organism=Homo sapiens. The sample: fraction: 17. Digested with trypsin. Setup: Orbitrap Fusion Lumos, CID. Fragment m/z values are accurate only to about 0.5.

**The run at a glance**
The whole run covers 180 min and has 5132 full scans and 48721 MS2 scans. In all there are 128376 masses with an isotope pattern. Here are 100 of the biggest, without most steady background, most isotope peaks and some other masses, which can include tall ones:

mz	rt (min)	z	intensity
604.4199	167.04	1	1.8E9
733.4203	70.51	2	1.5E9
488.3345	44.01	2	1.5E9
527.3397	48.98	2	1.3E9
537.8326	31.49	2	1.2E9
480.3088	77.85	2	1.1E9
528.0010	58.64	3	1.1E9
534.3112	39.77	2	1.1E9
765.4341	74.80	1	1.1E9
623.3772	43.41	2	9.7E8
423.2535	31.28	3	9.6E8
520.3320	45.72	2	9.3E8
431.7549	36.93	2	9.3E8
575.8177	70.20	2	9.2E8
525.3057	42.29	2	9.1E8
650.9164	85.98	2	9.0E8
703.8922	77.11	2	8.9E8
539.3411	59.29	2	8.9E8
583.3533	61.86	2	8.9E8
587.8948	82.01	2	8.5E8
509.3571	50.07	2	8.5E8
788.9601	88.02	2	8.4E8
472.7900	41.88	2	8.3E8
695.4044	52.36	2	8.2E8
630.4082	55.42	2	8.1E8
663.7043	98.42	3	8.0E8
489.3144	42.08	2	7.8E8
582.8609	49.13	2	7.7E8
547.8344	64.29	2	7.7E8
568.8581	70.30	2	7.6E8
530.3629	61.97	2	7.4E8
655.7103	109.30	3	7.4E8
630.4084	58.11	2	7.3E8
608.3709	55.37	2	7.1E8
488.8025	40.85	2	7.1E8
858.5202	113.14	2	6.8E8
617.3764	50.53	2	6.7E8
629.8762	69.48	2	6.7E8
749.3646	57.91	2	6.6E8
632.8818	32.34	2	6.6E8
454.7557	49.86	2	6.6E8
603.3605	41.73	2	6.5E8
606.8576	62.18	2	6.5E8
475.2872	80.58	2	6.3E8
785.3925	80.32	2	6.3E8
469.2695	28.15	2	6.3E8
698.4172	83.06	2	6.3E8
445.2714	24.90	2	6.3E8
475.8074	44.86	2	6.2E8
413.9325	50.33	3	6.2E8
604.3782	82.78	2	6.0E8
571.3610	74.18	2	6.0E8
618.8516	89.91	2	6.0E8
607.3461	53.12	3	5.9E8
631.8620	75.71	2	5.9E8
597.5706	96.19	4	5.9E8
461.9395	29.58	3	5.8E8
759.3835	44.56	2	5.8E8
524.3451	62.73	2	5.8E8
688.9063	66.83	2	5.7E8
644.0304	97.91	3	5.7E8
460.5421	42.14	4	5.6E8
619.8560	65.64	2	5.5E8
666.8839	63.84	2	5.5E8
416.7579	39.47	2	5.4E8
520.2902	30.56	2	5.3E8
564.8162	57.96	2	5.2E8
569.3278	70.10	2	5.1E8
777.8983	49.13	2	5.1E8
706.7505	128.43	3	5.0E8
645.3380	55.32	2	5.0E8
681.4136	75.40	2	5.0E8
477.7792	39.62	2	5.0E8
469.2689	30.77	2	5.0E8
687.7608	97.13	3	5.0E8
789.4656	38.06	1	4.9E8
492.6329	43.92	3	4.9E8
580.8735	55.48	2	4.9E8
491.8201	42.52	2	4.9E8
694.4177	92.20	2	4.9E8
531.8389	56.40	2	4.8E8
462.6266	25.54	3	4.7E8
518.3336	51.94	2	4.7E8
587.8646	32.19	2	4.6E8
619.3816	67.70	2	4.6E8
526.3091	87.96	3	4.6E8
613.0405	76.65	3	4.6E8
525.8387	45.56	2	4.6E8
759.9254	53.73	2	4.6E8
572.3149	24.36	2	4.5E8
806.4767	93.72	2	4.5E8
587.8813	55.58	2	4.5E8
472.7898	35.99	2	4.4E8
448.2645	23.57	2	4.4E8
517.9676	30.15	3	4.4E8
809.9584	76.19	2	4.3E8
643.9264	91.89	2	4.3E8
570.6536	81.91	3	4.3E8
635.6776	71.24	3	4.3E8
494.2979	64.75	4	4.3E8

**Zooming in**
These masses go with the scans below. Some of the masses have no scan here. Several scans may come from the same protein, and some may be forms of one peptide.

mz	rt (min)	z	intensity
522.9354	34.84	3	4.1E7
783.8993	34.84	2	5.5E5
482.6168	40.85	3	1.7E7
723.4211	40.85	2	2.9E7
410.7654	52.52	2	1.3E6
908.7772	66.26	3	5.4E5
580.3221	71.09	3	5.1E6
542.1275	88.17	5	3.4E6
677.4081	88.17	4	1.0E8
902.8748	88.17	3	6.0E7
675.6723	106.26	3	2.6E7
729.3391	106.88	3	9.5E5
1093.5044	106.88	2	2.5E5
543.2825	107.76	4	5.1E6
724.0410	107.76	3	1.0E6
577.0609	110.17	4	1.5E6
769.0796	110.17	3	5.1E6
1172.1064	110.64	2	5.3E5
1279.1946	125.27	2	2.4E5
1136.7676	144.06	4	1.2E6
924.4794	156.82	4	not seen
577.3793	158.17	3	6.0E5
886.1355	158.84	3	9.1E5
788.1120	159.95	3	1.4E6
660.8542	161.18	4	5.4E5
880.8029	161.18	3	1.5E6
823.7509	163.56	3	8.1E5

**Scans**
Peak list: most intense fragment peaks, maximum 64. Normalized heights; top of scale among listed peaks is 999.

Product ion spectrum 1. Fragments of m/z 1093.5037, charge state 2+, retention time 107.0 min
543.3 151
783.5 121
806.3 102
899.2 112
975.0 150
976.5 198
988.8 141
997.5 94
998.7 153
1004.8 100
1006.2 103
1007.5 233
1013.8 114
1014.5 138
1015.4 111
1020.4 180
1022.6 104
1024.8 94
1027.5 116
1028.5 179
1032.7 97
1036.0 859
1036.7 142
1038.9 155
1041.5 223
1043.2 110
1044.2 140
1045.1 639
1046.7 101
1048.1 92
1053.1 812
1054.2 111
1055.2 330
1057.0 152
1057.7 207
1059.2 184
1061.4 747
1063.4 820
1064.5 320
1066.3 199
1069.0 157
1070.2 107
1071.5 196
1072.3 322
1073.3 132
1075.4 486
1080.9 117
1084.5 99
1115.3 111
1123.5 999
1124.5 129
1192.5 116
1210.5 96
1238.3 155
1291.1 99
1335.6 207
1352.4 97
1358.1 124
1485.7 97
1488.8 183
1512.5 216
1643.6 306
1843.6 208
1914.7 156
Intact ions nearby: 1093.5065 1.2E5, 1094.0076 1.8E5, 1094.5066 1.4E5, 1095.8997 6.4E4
Interpreted peaks: {"y8": 976.5, "y9": 1123.5, "y11": 1352.4, "y12": 1512.5, "y13": 1643.6, "y15": 1843.6, "b3": 543.3, "b7": 1063.4, "b8": 1210.5, "b10": 1485.7, "b14": 1914.7, "b15 2+": 1036.0, "b8-H2O": 1192.5, "a5": 806.3, "prec-H2O 2+": 1084.5, "b7 13C": 1064.5, "y9 13C": 1124.5}
Interpretation: (tmt)-ITVMC(cam)NDFFQGC(cam)PDRP [confident]

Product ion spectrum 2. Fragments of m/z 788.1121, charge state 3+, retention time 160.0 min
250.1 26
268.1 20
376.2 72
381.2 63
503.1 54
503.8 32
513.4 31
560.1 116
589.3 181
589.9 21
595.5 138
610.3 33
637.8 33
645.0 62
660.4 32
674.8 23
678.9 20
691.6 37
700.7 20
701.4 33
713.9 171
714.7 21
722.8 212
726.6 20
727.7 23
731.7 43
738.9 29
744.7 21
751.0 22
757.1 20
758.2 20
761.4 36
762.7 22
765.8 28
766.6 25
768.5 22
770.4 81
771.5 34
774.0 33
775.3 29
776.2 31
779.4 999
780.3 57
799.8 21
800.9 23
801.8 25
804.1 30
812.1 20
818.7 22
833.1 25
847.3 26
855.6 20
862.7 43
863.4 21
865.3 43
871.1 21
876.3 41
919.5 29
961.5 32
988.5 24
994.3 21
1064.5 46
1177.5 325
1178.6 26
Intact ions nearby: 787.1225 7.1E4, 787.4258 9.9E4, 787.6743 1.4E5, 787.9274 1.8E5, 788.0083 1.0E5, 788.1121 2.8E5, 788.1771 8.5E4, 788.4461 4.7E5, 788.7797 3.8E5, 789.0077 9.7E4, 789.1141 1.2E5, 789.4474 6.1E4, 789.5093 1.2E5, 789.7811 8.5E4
Interpreted peaks: {"y1": 376.2, "y2": 513.4, "y3": 660.4, "y4": 761.4, "y6": 961.5, "y12 2+": 779.4, "b8 2+": 560.1, "b9 2+": 595.5, "b7-NH3": 988.5, "y12-H2O 2+ or y12-NH3 2+": 770.4}
Interpretation: (tmt)-C(cam)SSLEQALAVLVTTFHK(tmt) [confident]

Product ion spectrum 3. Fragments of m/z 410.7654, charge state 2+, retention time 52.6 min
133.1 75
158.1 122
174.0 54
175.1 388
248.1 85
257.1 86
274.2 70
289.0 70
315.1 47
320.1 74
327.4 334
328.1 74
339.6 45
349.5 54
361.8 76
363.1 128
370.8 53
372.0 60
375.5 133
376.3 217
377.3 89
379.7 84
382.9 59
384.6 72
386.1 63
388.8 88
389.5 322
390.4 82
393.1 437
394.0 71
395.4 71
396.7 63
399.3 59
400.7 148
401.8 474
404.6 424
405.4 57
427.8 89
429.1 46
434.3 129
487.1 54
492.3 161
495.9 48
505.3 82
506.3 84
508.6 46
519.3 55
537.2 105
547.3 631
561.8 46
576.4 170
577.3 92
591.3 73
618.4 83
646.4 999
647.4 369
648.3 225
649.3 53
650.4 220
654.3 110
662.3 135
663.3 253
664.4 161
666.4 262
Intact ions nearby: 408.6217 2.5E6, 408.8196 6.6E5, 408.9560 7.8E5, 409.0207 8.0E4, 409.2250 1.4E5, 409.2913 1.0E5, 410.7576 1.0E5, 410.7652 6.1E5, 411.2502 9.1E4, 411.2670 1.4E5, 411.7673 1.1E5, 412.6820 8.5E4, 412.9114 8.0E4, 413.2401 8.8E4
Interpreted peaks: nothing assigned
Interpretation: not identified

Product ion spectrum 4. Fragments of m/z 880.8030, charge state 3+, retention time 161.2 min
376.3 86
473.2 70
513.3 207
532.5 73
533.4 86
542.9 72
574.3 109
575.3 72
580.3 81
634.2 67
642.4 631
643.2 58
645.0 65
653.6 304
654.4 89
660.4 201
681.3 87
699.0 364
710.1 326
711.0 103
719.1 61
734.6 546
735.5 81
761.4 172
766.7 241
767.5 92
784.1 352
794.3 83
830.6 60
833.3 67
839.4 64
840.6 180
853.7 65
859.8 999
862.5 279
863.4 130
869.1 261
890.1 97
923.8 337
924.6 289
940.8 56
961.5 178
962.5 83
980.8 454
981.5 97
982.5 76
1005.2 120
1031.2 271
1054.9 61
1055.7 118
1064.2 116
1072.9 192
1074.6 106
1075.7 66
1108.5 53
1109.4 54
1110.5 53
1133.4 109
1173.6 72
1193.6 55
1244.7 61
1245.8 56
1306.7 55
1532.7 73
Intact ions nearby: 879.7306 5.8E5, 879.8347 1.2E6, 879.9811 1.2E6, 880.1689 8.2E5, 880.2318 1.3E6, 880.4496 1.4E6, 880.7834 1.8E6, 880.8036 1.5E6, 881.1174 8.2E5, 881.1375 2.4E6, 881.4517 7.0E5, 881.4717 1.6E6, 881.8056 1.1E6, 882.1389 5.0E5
Relative to scan 2, this peptide measures about 278.07 Da heavier. Recurring here: scan 2's y1, y2, y3, y4 and y6. Shifted by that mass, divided by the ion's charge: that scan's b8 2+ to 699.0 (b10 2+ here), b9 2+ to 734.6 (b11 2+ here).
Interpreted peaks: {"y1": 376.3, "y2": 513.3, "y3": 660.4, "y4": 761.4, "y5": 862.5, "y6": 961.5, "y7": 1074.6, "y8": 1173.6, "y9": 1244.7, "b10 2+": 699.0, "b11 2+": 734.6, "b12 2+": 784.1, "b13 2+": 840.6, "b14 2+": 890.1, "b18 2+": 1133.4, "b17-H2O 2+": 1055.7, "b9 2+ or y3-H2O": 642.4, "y5 13C": 863.4, "y6 13C": 962.5, "y7 13C": 1075.7, "y9 13C": 1245.8}
Interpretation: (tmt)-M(ox)MC(cam)SSLEQALAVLVTTFHK(tmt) [likely] / (tmt)-MM(ox)C(cam)SSLEQALAVLVTTFHK(tmt) [unlikely]
The doubt is over which residue is modified.

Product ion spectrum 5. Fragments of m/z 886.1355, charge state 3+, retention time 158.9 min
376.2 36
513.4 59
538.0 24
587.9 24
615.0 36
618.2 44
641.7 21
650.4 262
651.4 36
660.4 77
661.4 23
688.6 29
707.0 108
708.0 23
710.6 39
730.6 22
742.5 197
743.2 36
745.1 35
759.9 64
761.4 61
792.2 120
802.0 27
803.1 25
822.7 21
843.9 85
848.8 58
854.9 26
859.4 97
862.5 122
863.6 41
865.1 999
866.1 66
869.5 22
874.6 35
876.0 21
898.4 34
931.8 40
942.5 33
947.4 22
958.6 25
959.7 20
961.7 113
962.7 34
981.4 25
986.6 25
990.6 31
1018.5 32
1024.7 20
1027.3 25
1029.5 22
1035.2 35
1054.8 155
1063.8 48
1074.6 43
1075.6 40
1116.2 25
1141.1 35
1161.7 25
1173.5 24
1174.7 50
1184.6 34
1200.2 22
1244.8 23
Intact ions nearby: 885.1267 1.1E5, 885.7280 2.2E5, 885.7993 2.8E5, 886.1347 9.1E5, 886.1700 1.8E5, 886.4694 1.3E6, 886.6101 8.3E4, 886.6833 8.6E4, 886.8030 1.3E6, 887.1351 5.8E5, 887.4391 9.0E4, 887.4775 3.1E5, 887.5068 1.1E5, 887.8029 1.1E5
Against scan 2, this peptide measures about 294.07 Da heavier. The peaks in common include scan 2's y1, y2, y3, y4 and y6. Moved by the same mass, divided by the ion's charge: scan 2's b8 2+ to 707.0 (b10 2+ here), b9 2+ to 742.5 (b11 2+ here).
Interpreted peaks: {"y1": 376.2, "y2": 513.4, "y3": 660.4, "y4": 761.4, "y5": 862.5, "y6": 961.7, "y7": 1074.6, "y9": 1244.8, "y13 2+": 843.9, "b9 2+": 650.4, "b10 2+": 707.0, "b11 2+": 742.5, "b12 2+": 792.2, "y3 13C": 661.4, "y5 13C": 863.6, "y6 13C": 962.7}
Interpretation: (tmt)-M(ox)M(ox)C(cam)SSLEQALAVLVTTFHK(tmt) [probable]

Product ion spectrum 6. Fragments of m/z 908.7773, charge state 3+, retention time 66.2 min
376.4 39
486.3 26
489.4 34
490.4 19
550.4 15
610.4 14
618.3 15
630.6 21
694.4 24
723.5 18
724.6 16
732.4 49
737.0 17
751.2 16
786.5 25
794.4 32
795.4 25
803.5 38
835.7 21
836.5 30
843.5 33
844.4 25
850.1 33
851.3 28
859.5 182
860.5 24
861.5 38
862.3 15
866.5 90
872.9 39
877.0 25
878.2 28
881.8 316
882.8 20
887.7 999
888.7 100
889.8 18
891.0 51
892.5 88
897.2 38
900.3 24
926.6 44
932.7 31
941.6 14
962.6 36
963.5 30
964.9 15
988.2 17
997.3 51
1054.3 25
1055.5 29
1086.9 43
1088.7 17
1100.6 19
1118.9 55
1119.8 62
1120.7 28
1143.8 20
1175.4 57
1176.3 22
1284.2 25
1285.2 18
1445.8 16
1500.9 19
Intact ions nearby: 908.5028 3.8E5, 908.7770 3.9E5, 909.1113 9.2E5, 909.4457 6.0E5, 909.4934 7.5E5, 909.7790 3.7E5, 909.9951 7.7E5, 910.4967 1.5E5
Interpreted peaks: {"y1": 376.4, "y2": 489.4, "y4": 732.4, "y5": 861.5, "y6": 962.6, "y10": 1445.8, "y11 2+": 803.5, "y12 2+": 859.5, "b2": 486.3, "b7": 1119.8, "b12 2+": 881.8, "y11-H2O 2+": 794.4, "b12-H2O 2+": 872.9, "y5 13C": 862.3, "b7 13C": 1120.7}
Interpretation: (tmt)-QQPM(ox)IYIC(cam)GEC(cam)HTENEIK(tmt) [confident]

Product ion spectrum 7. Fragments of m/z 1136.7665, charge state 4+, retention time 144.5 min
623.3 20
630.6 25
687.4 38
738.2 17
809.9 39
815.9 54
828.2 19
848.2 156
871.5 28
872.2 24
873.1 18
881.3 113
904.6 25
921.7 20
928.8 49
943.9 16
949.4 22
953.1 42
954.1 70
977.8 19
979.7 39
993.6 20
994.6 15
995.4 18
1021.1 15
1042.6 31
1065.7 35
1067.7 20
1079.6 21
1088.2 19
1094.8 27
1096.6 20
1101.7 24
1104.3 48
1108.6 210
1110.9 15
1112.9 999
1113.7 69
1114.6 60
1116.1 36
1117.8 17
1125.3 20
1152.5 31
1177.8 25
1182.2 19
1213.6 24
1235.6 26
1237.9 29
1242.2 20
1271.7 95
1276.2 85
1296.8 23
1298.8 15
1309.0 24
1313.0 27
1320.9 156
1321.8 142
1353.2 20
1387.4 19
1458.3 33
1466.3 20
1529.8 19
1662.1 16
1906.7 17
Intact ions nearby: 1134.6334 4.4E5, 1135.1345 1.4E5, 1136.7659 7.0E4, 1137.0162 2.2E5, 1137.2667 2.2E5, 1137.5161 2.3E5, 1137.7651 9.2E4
Interpreted peaks: {"y24 2+": 1458.3, "b7": 993.6, "b9 2+": 630.6, "b16 2+": 1042.6, "b19 2+": 1213.6, "b21 2+": 1320.9, "b21 3+": 881.3, "y10-H2O": 1235.6, "b8-NH3": 1113.7, "b27-H3PO4 3+": 1108.6, "y7-H2O or b20 3+": 848.2, "b7 13C": 994.6, "b8-NH3 13C": 1114.6}
Interpretation: (tmt)-NPLPNIDHELQELLIDRGEDVPS(ph)EEEEEEENGFEDR [likely]

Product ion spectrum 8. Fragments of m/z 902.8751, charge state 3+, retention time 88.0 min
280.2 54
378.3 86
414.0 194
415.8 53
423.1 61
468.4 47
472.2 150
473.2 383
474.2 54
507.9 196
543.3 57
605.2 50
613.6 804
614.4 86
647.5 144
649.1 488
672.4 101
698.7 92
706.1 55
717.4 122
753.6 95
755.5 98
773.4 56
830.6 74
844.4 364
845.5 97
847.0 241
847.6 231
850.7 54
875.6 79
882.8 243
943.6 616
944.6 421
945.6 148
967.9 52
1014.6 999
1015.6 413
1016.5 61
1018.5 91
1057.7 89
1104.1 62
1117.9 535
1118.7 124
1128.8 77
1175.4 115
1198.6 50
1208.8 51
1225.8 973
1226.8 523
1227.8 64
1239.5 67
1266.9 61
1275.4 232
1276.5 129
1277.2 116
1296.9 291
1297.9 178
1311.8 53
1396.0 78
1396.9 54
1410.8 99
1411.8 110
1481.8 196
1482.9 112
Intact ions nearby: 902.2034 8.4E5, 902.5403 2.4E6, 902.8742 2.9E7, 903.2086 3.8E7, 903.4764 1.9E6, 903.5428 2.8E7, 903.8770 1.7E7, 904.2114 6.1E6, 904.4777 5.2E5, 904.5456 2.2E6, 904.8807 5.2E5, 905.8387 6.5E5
Interpreted peaks: {"y2": 473.2, "y3": 830.6, "y3 2+": 415.8, "y4": 944.6, "y5": 1057.7, "y6": 1128.8, "y7": 1225.8, "y7 2+": 613.6, "y8": 1296.9, "y8 2+": 649.1, "y9": 1396.0, "y9 2+": 698.7, "y12 2+": 847.0, "y13 2+": 882.8, "y15 2+": 967.9, "y16 2+": 1018.5, "y19 2+": 1175.4, "b3": 543.3, "b4": 672.4, "b5": 773.4, "b6": 844.4, "b7": 943.6, "b7 2+": 472.2, "b8": 1014.6, "b8 2+": 507.9, "b10": 1198.6, "b11": 1311.8, "b12": 1410.8, "b12 2+": 706.1, "b13": 1481.8, "b18 2+": 1117.9, "y7-NH3": 1208.8, "b11-H2O 2+": 647.5, "y10 2+ or b5-H2O": 755.5, "y2 13C": 474.2, "b6 13C": 845.5, "y4 13C": 945.6, "b8 13C": 1015.6, "y7 13C": 1226.8, "y8 13C": 1297.9, "y9 13C": 1396.9, "b13 13C": 1482.9}
Interpretation: (tmt)-QGQETAVAPSLVAPALNK(tmt)PK(tmt) [confident]

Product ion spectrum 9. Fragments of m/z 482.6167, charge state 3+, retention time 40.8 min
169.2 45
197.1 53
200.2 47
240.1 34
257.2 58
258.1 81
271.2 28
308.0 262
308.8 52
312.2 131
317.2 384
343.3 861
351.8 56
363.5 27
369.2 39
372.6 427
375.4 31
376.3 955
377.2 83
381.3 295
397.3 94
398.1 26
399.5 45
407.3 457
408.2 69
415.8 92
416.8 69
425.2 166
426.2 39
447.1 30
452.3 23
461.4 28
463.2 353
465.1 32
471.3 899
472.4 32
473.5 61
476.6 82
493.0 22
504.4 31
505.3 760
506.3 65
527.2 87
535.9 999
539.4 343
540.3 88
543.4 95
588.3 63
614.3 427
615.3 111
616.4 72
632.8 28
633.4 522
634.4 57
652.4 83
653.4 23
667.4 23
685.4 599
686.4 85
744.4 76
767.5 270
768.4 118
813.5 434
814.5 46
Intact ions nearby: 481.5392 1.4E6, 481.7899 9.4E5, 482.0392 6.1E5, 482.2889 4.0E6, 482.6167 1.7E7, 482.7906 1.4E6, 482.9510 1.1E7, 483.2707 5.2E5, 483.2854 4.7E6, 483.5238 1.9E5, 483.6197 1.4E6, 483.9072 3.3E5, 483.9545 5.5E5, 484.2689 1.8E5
Interpreted peaks: {"y1": 376.3, "y2": 505.3, "y3": 633.4, "y3 2+": 317.2, "y4 2+": 381.3, "y6 2+": 452.3, "b3": 543.4, "b4": 614.3, "b5": 685.4, "b5 2+": 343.3, "b6": 813.5, "b6 2+": 407.3, "b7 2+": 471.3, "b8 2+": 535.9, "y4-NH3": 744.4, "b2-NH3": 397.3, "b5-H2O": 667.4, "prec-H2O 3+": 476.6, "y1 13C": 377.2, "b2-NH3 13C": 398.1, "y2 13C": 506.3, "y3 13C": 634.4, "b5 13C": 686.4}
Interpretation: (tmt)-ALEAAQQEK(tmt) [confident]

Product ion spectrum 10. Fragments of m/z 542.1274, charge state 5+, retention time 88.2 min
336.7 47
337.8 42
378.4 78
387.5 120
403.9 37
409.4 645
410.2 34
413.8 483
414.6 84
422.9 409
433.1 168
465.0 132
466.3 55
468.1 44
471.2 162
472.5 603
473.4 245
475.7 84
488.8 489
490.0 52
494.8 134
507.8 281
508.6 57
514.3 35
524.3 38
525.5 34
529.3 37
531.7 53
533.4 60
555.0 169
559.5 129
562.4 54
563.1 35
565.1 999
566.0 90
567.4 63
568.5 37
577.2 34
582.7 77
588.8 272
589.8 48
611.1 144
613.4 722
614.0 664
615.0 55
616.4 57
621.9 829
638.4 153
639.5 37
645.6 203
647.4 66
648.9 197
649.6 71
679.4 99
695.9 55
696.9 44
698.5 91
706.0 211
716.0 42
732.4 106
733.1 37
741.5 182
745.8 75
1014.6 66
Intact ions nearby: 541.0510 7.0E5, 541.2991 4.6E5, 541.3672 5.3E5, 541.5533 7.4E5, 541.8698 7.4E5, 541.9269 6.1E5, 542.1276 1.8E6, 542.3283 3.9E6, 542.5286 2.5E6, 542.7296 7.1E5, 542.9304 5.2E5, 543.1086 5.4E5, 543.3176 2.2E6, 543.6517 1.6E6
Same neutral mass as scan 8, at another charge and at about the same time. Shared peaks include that scan's b8, b12 2+, y7 2+, y8 2+ and y9 2+.
Interpreted peaks: {"y7 2+": 613.4, "y8 2+": 648.9, "y9 2+": 698.5, "y13 3+": 588.8, "y14 3+": 621.9, "y15 3+": 645.6, "y16 3+": 679.4, "b6 2+": 422.9, "b8": 1014.6, "b12 2+": 706.0, "b13 2+": 741.5, "b13-H2O 2+": 732.4, "y6 2+ or y12 3+": 565.1}
Interpretation: (tmt)-QGQETAVAPSLVAPALNK(tmt)PK(tmt) [confident]

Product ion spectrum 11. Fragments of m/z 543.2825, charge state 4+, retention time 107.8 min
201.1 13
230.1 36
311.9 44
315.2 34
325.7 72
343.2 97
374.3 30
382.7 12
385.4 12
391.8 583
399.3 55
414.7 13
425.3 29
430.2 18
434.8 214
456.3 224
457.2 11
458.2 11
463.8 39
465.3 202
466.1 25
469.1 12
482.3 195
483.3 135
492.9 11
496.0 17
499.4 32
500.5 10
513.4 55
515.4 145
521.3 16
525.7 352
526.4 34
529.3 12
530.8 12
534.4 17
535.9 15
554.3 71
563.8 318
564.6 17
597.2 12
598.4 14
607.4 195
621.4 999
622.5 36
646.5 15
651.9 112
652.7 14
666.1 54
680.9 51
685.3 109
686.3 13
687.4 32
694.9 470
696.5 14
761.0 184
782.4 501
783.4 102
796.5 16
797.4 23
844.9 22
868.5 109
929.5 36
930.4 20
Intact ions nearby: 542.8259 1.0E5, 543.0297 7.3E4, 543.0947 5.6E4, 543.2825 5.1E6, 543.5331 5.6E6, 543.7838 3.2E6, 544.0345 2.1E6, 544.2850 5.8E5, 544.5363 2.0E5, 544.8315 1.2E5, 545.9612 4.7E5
Interpreted peaks: {"y3": 425.3, "y4": 554.3, "y5": 685.3, "y5 2+": 343.2, "y6": 782.4, "y6 2+": 391.8, "y7": 929.5, "y7 2+": 465.3, "y10 2+": 651.9, "y11 2+": 687.4, "y12 2+": 761.0, "y14 2+": 844.9, "y14 3+": 563.8, "b2": 482.3, "b4 2+": 325.7, "b5": 797.4, "b5 2+": 399.3, "b6": 868.5, "b6 2+": 434.8, "b9 2+": 621.4, "b10 2+": 694.9, "y5 13C": 686.3, "y6 13C": 783.4, "y7 13C": 930.4}
Interpretation: (tmt)-DHPAFAPLYFPMELHR [confident]

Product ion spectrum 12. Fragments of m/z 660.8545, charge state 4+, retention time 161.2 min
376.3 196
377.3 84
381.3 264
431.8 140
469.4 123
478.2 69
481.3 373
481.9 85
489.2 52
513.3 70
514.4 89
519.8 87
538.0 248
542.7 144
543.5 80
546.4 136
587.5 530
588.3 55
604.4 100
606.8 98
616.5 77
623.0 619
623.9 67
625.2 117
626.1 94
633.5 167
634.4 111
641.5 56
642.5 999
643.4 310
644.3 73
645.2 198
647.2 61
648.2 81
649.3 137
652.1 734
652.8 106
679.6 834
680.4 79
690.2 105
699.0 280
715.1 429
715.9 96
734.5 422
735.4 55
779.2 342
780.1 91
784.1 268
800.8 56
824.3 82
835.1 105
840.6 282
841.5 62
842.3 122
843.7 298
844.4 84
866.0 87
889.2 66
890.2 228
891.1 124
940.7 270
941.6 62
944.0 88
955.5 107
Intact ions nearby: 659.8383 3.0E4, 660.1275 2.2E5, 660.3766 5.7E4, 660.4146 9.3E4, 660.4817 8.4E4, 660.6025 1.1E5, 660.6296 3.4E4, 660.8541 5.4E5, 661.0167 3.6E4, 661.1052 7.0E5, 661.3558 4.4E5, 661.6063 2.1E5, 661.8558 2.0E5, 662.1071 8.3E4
Relative to scan 5, the neutral mass is about 16.00 Da lighter. Shared peaks include scan 5's y1, y2 and y13 2+. Moved by the same mass, divided by the ion's charge: scan 5's b9 2+ to 642.5, b10 2+ to 699.0, b11 2+ to 734.5, b12 2+ to 784.1.
Interpreted peaks: {"y1": 376.3, "y2": 513.3, "y6 2+": 481.3, "y7 2+": 538.0, "y8 2+": 587.5, "y9 2+": 623.0, "y10 2+": 679.6, "y11 2+": 715.1, "y12 2+": 779.2, "y13 2+": 843.7, "b5": 842.3, "b6": 955.5, "b9 2+": 642.5, "b10 2+": 699.0, "b11 2+": 734.5, "b12 2+": 784.1, "b13 2+": 840.6, "b14 2+": 890.2, "b15 2+": 940.7, "b5-H2O": 824.3}
Interpretation: (tmt)-M(ox)MC(cam)SSLEQALAVLVTTFHK(tmt) [likely] / (tmt)-MM(ox)C(cam)SSLEQALAVLVTTFHK(tmt) [unlikely]
The doubt is over which residue is modified.

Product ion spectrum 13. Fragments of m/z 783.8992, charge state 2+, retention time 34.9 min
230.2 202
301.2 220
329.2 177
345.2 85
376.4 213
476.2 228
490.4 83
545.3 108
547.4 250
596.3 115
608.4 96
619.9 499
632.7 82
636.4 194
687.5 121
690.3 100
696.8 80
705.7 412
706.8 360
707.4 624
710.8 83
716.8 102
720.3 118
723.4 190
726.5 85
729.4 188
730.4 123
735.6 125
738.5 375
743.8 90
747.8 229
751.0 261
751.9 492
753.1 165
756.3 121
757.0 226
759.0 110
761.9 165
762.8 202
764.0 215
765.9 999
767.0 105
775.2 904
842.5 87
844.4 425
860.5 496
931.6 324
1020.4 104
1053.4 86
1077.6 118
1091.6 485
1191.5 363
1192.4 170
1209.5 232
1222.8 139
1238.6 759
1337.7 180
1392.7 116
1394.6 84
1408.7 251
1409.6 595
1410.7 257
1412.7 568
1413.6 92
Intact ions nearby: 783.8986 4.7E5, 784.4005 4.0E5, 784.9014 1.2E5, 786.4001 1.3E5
Interpreted peaks: {"y1": 376.4, "y2": 490.4, "y3": 547.4, "y4": 707.4, "y5": 844.4, "y6": 931.6, "y7": 1091.6, "y8": 1238.6, "y8 2+": 619.9, "b1": 329.2, "b3": 636.4, "b4": 723.4, "b5": 860.5, "b6": 1020.4, "b7": 1077.6, "b8": 1191.5, "b5-H2O": 842.5, "a1": 301.2, "a3": 608.4, "prec-H2O 2+": 775.2, "b8 13C": 1192.4}
Interpretation: (tmt)-VFC(cam)SHC(cam)GNK(tmt) [confident]

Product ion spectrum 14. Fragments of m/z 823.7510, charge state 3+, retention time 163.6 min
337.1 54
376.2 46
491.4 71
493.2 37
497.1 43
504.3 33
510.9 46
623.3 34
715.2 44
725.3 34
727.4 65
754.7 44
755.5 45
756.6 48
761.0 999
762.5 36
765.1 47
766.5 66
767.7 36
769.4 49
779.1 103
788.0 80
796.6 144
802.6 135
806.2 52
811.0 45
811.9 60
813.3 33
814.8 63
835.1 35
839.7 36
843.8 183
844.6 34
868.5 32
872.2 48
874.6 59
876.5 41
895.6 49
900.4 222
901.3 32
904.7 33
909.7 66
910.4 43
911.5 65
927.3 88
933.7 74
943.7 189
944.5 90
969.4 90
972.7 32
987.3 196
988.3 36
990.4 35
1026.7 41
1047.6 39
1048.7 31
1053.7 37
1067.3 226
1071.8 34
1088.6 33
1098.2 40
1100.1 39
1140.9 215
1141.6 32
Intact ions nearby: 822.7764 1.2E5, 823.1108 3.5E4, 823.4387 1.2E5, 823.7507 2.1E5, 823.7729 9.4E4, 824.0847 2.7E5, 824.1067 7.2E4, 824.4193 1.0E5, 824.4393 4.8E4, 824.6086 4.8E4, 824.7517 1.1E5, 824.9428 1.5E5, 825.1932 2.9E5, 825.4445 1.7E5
Interpreted peaks: {"y1": 376.2, "y11 2+": 715.2, "y12 2+": 779.1, "y13 2+": 843.8, "y14 2+": 900.4, "y15 2+": 943.7, "y16 2+": 987.3, "y17 2+": 1067.3, "y18 2+": 1140.9, "y18 3+": 761.0, "b2": 337.1, "b3": 497.1, "b18 2+": 1047.6, "y6-NH3": 944.5}
Interpretation: (ac)-M(ox)M(ox)C(cam)SSLEQALAVLVTTFHK(tmt) [confident]

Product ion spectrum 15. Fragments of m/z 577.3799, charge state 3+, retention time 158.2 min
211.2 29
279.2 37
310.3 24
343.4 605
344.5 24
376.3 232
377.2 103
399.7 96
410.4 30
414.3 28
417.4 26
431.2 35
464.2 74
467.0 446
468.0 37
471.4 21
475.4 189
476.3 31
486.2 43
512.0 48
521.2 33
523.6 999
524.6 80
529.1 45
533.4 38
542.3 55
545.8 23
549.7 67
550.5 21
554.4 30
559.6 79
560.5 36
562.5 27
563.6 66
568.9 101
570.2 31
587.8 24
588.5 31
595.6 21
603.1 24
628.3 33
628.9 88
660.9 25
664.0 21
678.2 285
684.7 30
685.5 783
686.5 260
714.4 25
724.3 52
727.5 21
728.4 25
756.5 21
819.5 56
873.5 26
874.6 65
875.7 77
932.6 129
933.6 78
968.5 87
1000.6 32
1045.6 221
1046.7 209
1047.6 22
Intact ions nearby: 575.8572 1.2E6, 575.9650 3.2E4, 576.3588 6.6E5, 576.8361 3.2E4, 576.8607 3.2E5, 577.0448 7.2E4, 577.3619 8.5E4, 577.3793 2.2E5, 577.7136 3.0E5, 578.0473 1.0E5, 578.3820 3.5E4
Interpreted peaks: {"y1": 376.3, "y2": 475.4, "y3": 588.5, "y4": 685.5, "y4 2+": 343.4, "y5 2+": 399.7, "b5": 819.5, "b6": 932.6, "b6 2+": 467.0, "b7": 1045.6, "b7 2+": 523.6, "b10 2+": 678.2, "y2 13C": 476.3, "y4 13C": 686.5, "b6 13C": 933.6}
Interpretation: (tmt)-FLTEVLLPIVK(tmt) [confident]

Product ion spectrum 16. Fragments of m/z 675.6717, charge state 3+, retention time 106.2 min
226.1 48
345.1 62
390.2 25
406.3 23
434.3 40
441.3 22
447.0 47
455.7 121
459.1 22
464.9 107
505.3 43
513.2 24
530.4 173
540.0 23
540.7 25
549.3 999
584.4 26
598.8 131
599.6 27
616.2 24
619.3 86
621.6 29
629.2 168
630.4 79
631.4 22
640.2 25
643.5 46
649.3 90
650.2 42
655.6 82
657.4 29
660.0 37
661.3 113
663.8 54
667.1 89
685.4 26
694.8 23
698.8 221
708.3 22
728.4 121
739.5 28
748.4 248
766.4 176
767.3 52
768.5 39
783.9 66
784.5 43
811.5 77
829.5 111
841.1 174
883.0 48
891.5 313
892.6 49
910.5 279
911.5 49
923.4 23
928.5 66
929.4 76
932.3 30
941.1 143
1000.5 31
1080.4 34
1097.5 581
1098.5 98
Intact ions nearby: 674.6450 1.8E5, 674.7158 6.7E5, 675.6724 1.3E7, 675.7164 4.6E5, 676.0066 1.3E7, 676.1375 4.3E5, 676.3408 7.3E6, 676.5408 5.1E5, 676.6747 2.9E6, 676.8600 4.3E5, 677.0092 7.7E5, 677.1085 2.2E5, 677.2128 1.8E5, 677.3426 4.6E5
Interpreted peaks: nothing assigned
Interpretation: not identified

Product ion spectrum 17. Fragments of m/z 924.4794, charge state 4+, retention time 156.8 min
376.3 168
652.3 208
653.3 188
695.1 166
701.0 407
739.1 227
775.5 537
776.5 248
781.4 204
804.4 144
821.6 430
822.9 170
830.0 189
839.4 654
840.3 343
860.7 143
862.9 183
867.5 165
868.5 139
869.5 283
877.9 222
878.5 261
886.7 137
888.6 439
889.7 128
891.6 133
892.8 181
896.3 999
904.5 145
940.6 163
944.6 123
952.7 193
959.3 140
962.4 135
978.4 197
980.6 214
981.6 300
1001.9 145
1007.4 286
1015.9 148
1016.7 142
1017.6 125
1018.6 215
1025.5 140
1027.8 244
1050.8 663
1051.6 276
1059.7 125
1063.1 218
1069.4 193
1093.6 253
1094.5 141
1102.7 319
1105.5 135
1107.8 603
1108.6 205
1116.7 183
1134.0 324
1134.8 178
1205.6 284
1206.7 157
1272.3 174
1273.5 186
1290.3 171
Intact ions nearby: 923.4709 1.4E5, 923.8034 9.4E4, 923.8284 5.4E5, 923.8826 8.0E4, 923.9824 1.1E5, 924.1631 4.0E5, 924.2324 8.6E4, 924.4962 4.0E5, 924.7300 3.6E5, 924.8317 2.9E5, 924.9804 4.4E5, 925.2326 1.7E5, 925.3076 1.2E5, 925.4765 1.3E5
Interpreted peaks: {"y1": 376.3, "y6": 891.6, "y12 2+": 821.6, "y15 2+": 1001.9, "y16 2+": 1050.8, "y16 3+": 701.0, "y20 2+": 1290.3, "b5": 775.5, "b6": 888.6, "b8": 1116.7, "b16 2+": 1027.8, "y17 2+ or b17 2+": 1107.8, "b5 13C": 776.5, "b6 13C": 889.7}
Interpretation: (tmt)-LVGEFLEVTC(triox)INPTFIC(cam)DHPQIM(ox)SPLAK(tmt) [unlikely]

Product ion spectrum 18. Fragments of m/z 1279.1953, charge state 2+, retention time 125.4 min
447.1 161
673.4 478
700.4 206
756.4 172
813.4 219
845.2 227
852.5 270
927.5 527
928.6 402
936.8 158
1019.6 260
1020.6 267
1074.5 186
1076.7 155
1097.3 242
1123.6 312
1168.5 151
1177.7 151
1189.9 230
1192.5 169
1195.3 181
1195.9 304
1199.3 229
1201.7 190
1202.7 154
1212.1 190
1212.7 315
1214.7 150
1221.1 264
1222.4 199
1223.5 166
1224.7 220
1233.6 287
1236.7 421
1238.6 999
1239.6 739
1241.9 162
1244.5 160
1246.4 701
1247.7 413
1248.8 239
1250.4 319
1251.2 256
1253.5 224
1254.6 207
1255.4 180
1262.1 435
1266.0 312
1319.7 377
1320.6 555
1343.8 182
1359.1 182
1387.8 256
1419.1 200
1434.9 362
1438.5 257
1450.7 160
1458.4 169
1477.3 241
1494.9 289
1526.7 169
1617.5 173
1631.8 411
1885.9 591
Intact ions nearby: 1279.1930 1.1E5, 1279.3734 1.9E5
Interpreted peaks: {"y4": 673.4, "y7": 1019.6, "y9": 1319.7, "b4": 700.4, "b5": 813.4, "b6": 927.5, "b8": 1123.6, "b9": 1238.6, "b6 13C": 928.6, "b9 13C": 1239.6}
Interpretation: (tmt)-TQQLLNPVDWNFAQPEAK(tmt) [probable]

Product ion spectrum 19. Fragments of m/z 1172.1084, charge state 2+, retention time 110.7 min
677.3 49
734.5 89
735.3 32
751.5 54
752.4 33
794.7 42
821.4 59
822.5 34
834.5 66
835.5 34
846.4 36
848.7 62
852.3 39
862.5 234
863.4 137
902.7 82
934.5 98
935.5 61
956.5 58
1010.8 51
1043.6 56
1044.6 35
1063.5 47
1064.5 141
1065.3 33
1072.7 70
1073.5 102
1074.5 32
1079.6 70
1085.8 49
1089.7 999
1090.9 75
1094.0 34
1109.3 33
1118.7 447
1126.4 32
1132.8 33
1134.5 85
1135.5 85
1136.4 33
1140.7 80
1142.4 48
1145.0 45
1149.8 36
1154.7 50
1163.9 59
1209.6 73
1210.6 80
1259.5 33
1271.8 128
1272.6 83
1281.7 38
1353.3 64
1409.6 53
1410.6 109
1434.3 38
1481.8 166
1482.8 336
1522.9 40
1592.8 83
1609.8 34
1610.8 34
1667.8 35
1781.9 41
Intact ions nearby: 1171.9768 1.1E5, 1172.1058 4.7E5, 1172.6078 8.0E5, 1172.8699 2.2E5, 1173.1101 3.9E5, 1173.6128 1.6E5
Interpreted peaks: {"y7": 821.4, "y8": 934.5, "y9": 1063.5, "y10": 1134.5, "y11": 1271.8, "y13": 1481.8, "b3": 677.3, "b5": 862.5, "b7": 1072.7, "b8": 1209.6, "b10": 1409.6, "b11": 1522.9, "a5": 834.5, "y6 or b4": 734.5, "b12-NH3 or y14-NH3": 1592.8, "y7 13C": 822.5, "b5 13C": 863.4, "y8 13C": 935.5}
Interpretation: (tmt)-WFNGQPIHAELSPVTDFR [confident]

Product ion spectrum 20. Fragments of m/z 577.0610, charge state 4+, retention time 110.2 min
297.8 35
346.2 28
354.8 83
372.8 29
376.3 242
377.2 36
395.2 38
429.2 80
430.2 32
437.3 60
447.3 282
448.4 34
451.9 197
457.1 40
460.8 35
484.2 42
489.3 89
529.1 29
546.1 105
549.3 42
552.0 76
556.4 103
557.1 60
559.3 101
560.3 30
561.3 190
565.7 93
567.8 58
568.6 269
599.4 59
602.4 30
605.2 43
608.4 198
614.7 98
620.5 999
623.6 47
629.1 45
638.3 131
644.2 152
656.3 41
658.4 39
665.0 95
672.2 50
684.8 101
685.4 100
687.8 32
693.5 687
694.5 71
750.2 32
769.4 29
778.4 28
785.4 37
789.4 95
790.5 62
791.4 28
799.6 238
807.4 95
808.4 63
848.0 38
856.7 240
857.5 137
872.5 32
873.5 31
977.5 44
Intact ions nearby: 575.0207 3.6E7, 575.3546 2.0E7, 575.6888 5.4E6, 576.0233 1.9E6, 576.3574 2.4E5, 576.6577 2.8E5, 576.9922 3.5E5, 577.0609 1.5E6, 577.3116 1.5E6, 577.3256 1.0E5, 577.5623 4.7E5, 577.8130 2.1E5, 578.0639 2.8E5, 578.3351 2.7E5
Interpreted peaks: {"y1": 376.3, "y2": 447.3, "y4 2+": 354.8, "y8 2+": 608.4, "y9 2+": 665.0, "y10 2+": 693.5, "y11 2+": 750.2, "b5": 807.4, "b7": 977.5, "b8 2+": 546.1, "b12 2+": 799.6, "b13 2+": 856.7, "b5-H2O": 789.4, "y1 13C": 377.2, "y2 13C": 448.4, "b5-H2O 13C": 790.5, "b5 13C": 808.4}
Interpretation: (tmt)-DFIDSLGLLHEQNM(ox)AK(tmt) [confident]

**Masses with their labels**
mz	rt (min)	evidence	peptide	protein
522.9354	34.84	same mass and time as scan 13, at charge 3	(tmt)-VFC(cam)SHC(cam)GNK(tmt)	NOB1
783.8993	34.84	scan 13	(tmt)-VFC(cam)SHC(cam)GNK(tmt)	NOB1
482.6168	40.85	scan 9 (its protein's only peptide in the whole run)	(tmt)-ALEAAQQEK(tmt)	TBC1D2 (rests on one peptide)
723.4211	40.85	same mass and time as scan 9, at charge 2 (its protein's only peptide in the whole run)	(tmt)-ALEAAQQEK(tmt)	TBC1D2 (rests on one peptide)
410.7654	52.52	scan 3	unknown	-
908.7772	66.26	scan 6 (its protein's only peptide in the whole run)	(tmt)-QQPM(ox)IYIC(cam)GEC(cam)HTENEIK(tmt)	POLR2K (rests on one peptide)
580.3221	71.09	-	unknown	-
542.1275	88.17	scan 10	(tmt)-QGQETAVAPSLVAPALNK(tmt)PK(tmt)	MAPRE1
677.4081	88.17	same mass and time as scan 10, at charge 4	(tmt)-QGQETAVAPSLVAPALNK(tmt)PK(tmt)	MAPRE1
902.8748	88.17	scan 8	(tmt)-QGQETAVAPSLVAPALNK(tmt)PK(tmt)	MAPRE1
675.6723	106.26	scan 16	unknown	-
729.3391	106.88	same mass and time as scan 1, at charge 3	(tmt)-ITVMC(cam)NDFFQGC(cam)PDRP	S100A2
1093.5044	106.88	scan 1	(tmt)-ITVMC(cam)NDFFQGC(cam)PDRP	S100A2
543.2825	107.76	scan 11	(tmt)-DHPAFAPLYFPMELHR	HMOX2
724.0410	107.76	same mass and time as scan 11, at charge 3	(tmt)-DHPAFAPLYFPMELHR	HMOX2
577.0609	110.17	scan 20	(tmt)-DFIDSLGLLHEQNM(ox)AK(tmt)	EIF3M
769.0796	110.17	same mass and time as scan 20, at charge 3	(tmt)-DFIDSLGLLHEQNM(ox)AK(tmt)	EIF3M
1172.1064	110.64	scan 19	(tmt)-WFNGQPIHAELSPVTDFR	U2AF1
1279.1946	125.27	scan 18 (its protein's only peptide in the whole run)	(tmt)-TQQLLNPVDWNFAQPEAK(tmt)	CLN8 (rests on one peptide)
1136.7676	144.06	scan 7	(tmt)-NPLPNIDHELQELLIDRGEDVPS(ph)EEEEEEENGFEDR (uncertain)	NOB1, if the peptide is right
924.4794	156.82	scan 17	(tmt)-LVGEFLEVTC(triox)INPTFIC(cam)DHPQIM(ox)SPLAK(tmt) (only a guess)	KARS1, if the peptide is right
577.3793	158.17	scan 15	(tmt)-FLTEVLLPIVK(tmt)	MED23
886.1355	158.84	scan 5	(tmt)-M(ox)M(ox)C(cam)SSLEQALAVLVTTFHK(tmt)	S100A2
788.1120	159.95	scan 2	(tmt)-C(cam)SSLEQALAVLVTTFHK(tmt)	S100A2
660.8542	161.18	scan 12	(tmt)-M(ox)MC(cam)SSLEQALAVLVTTFHK(tmt) (site uncertain)	S100A2
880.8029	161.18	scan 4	(tmt)-M(ox)MC(cam)SSLEQALAVLVTTFHK(tmt) (site uncertain)	S100A2
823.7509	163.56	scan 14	(ac)-M(ox)M(ox)C(cam)SSLEQALAVLVTTFHK(tmt)	S100A2

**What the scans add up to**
- Scans 1, 2, 4, 5, 12 and 14: 3 peptides of Protein S100-A2 (S100A2, P29034). These scans cover residues 1-19 and 83-98 of its 98 residues.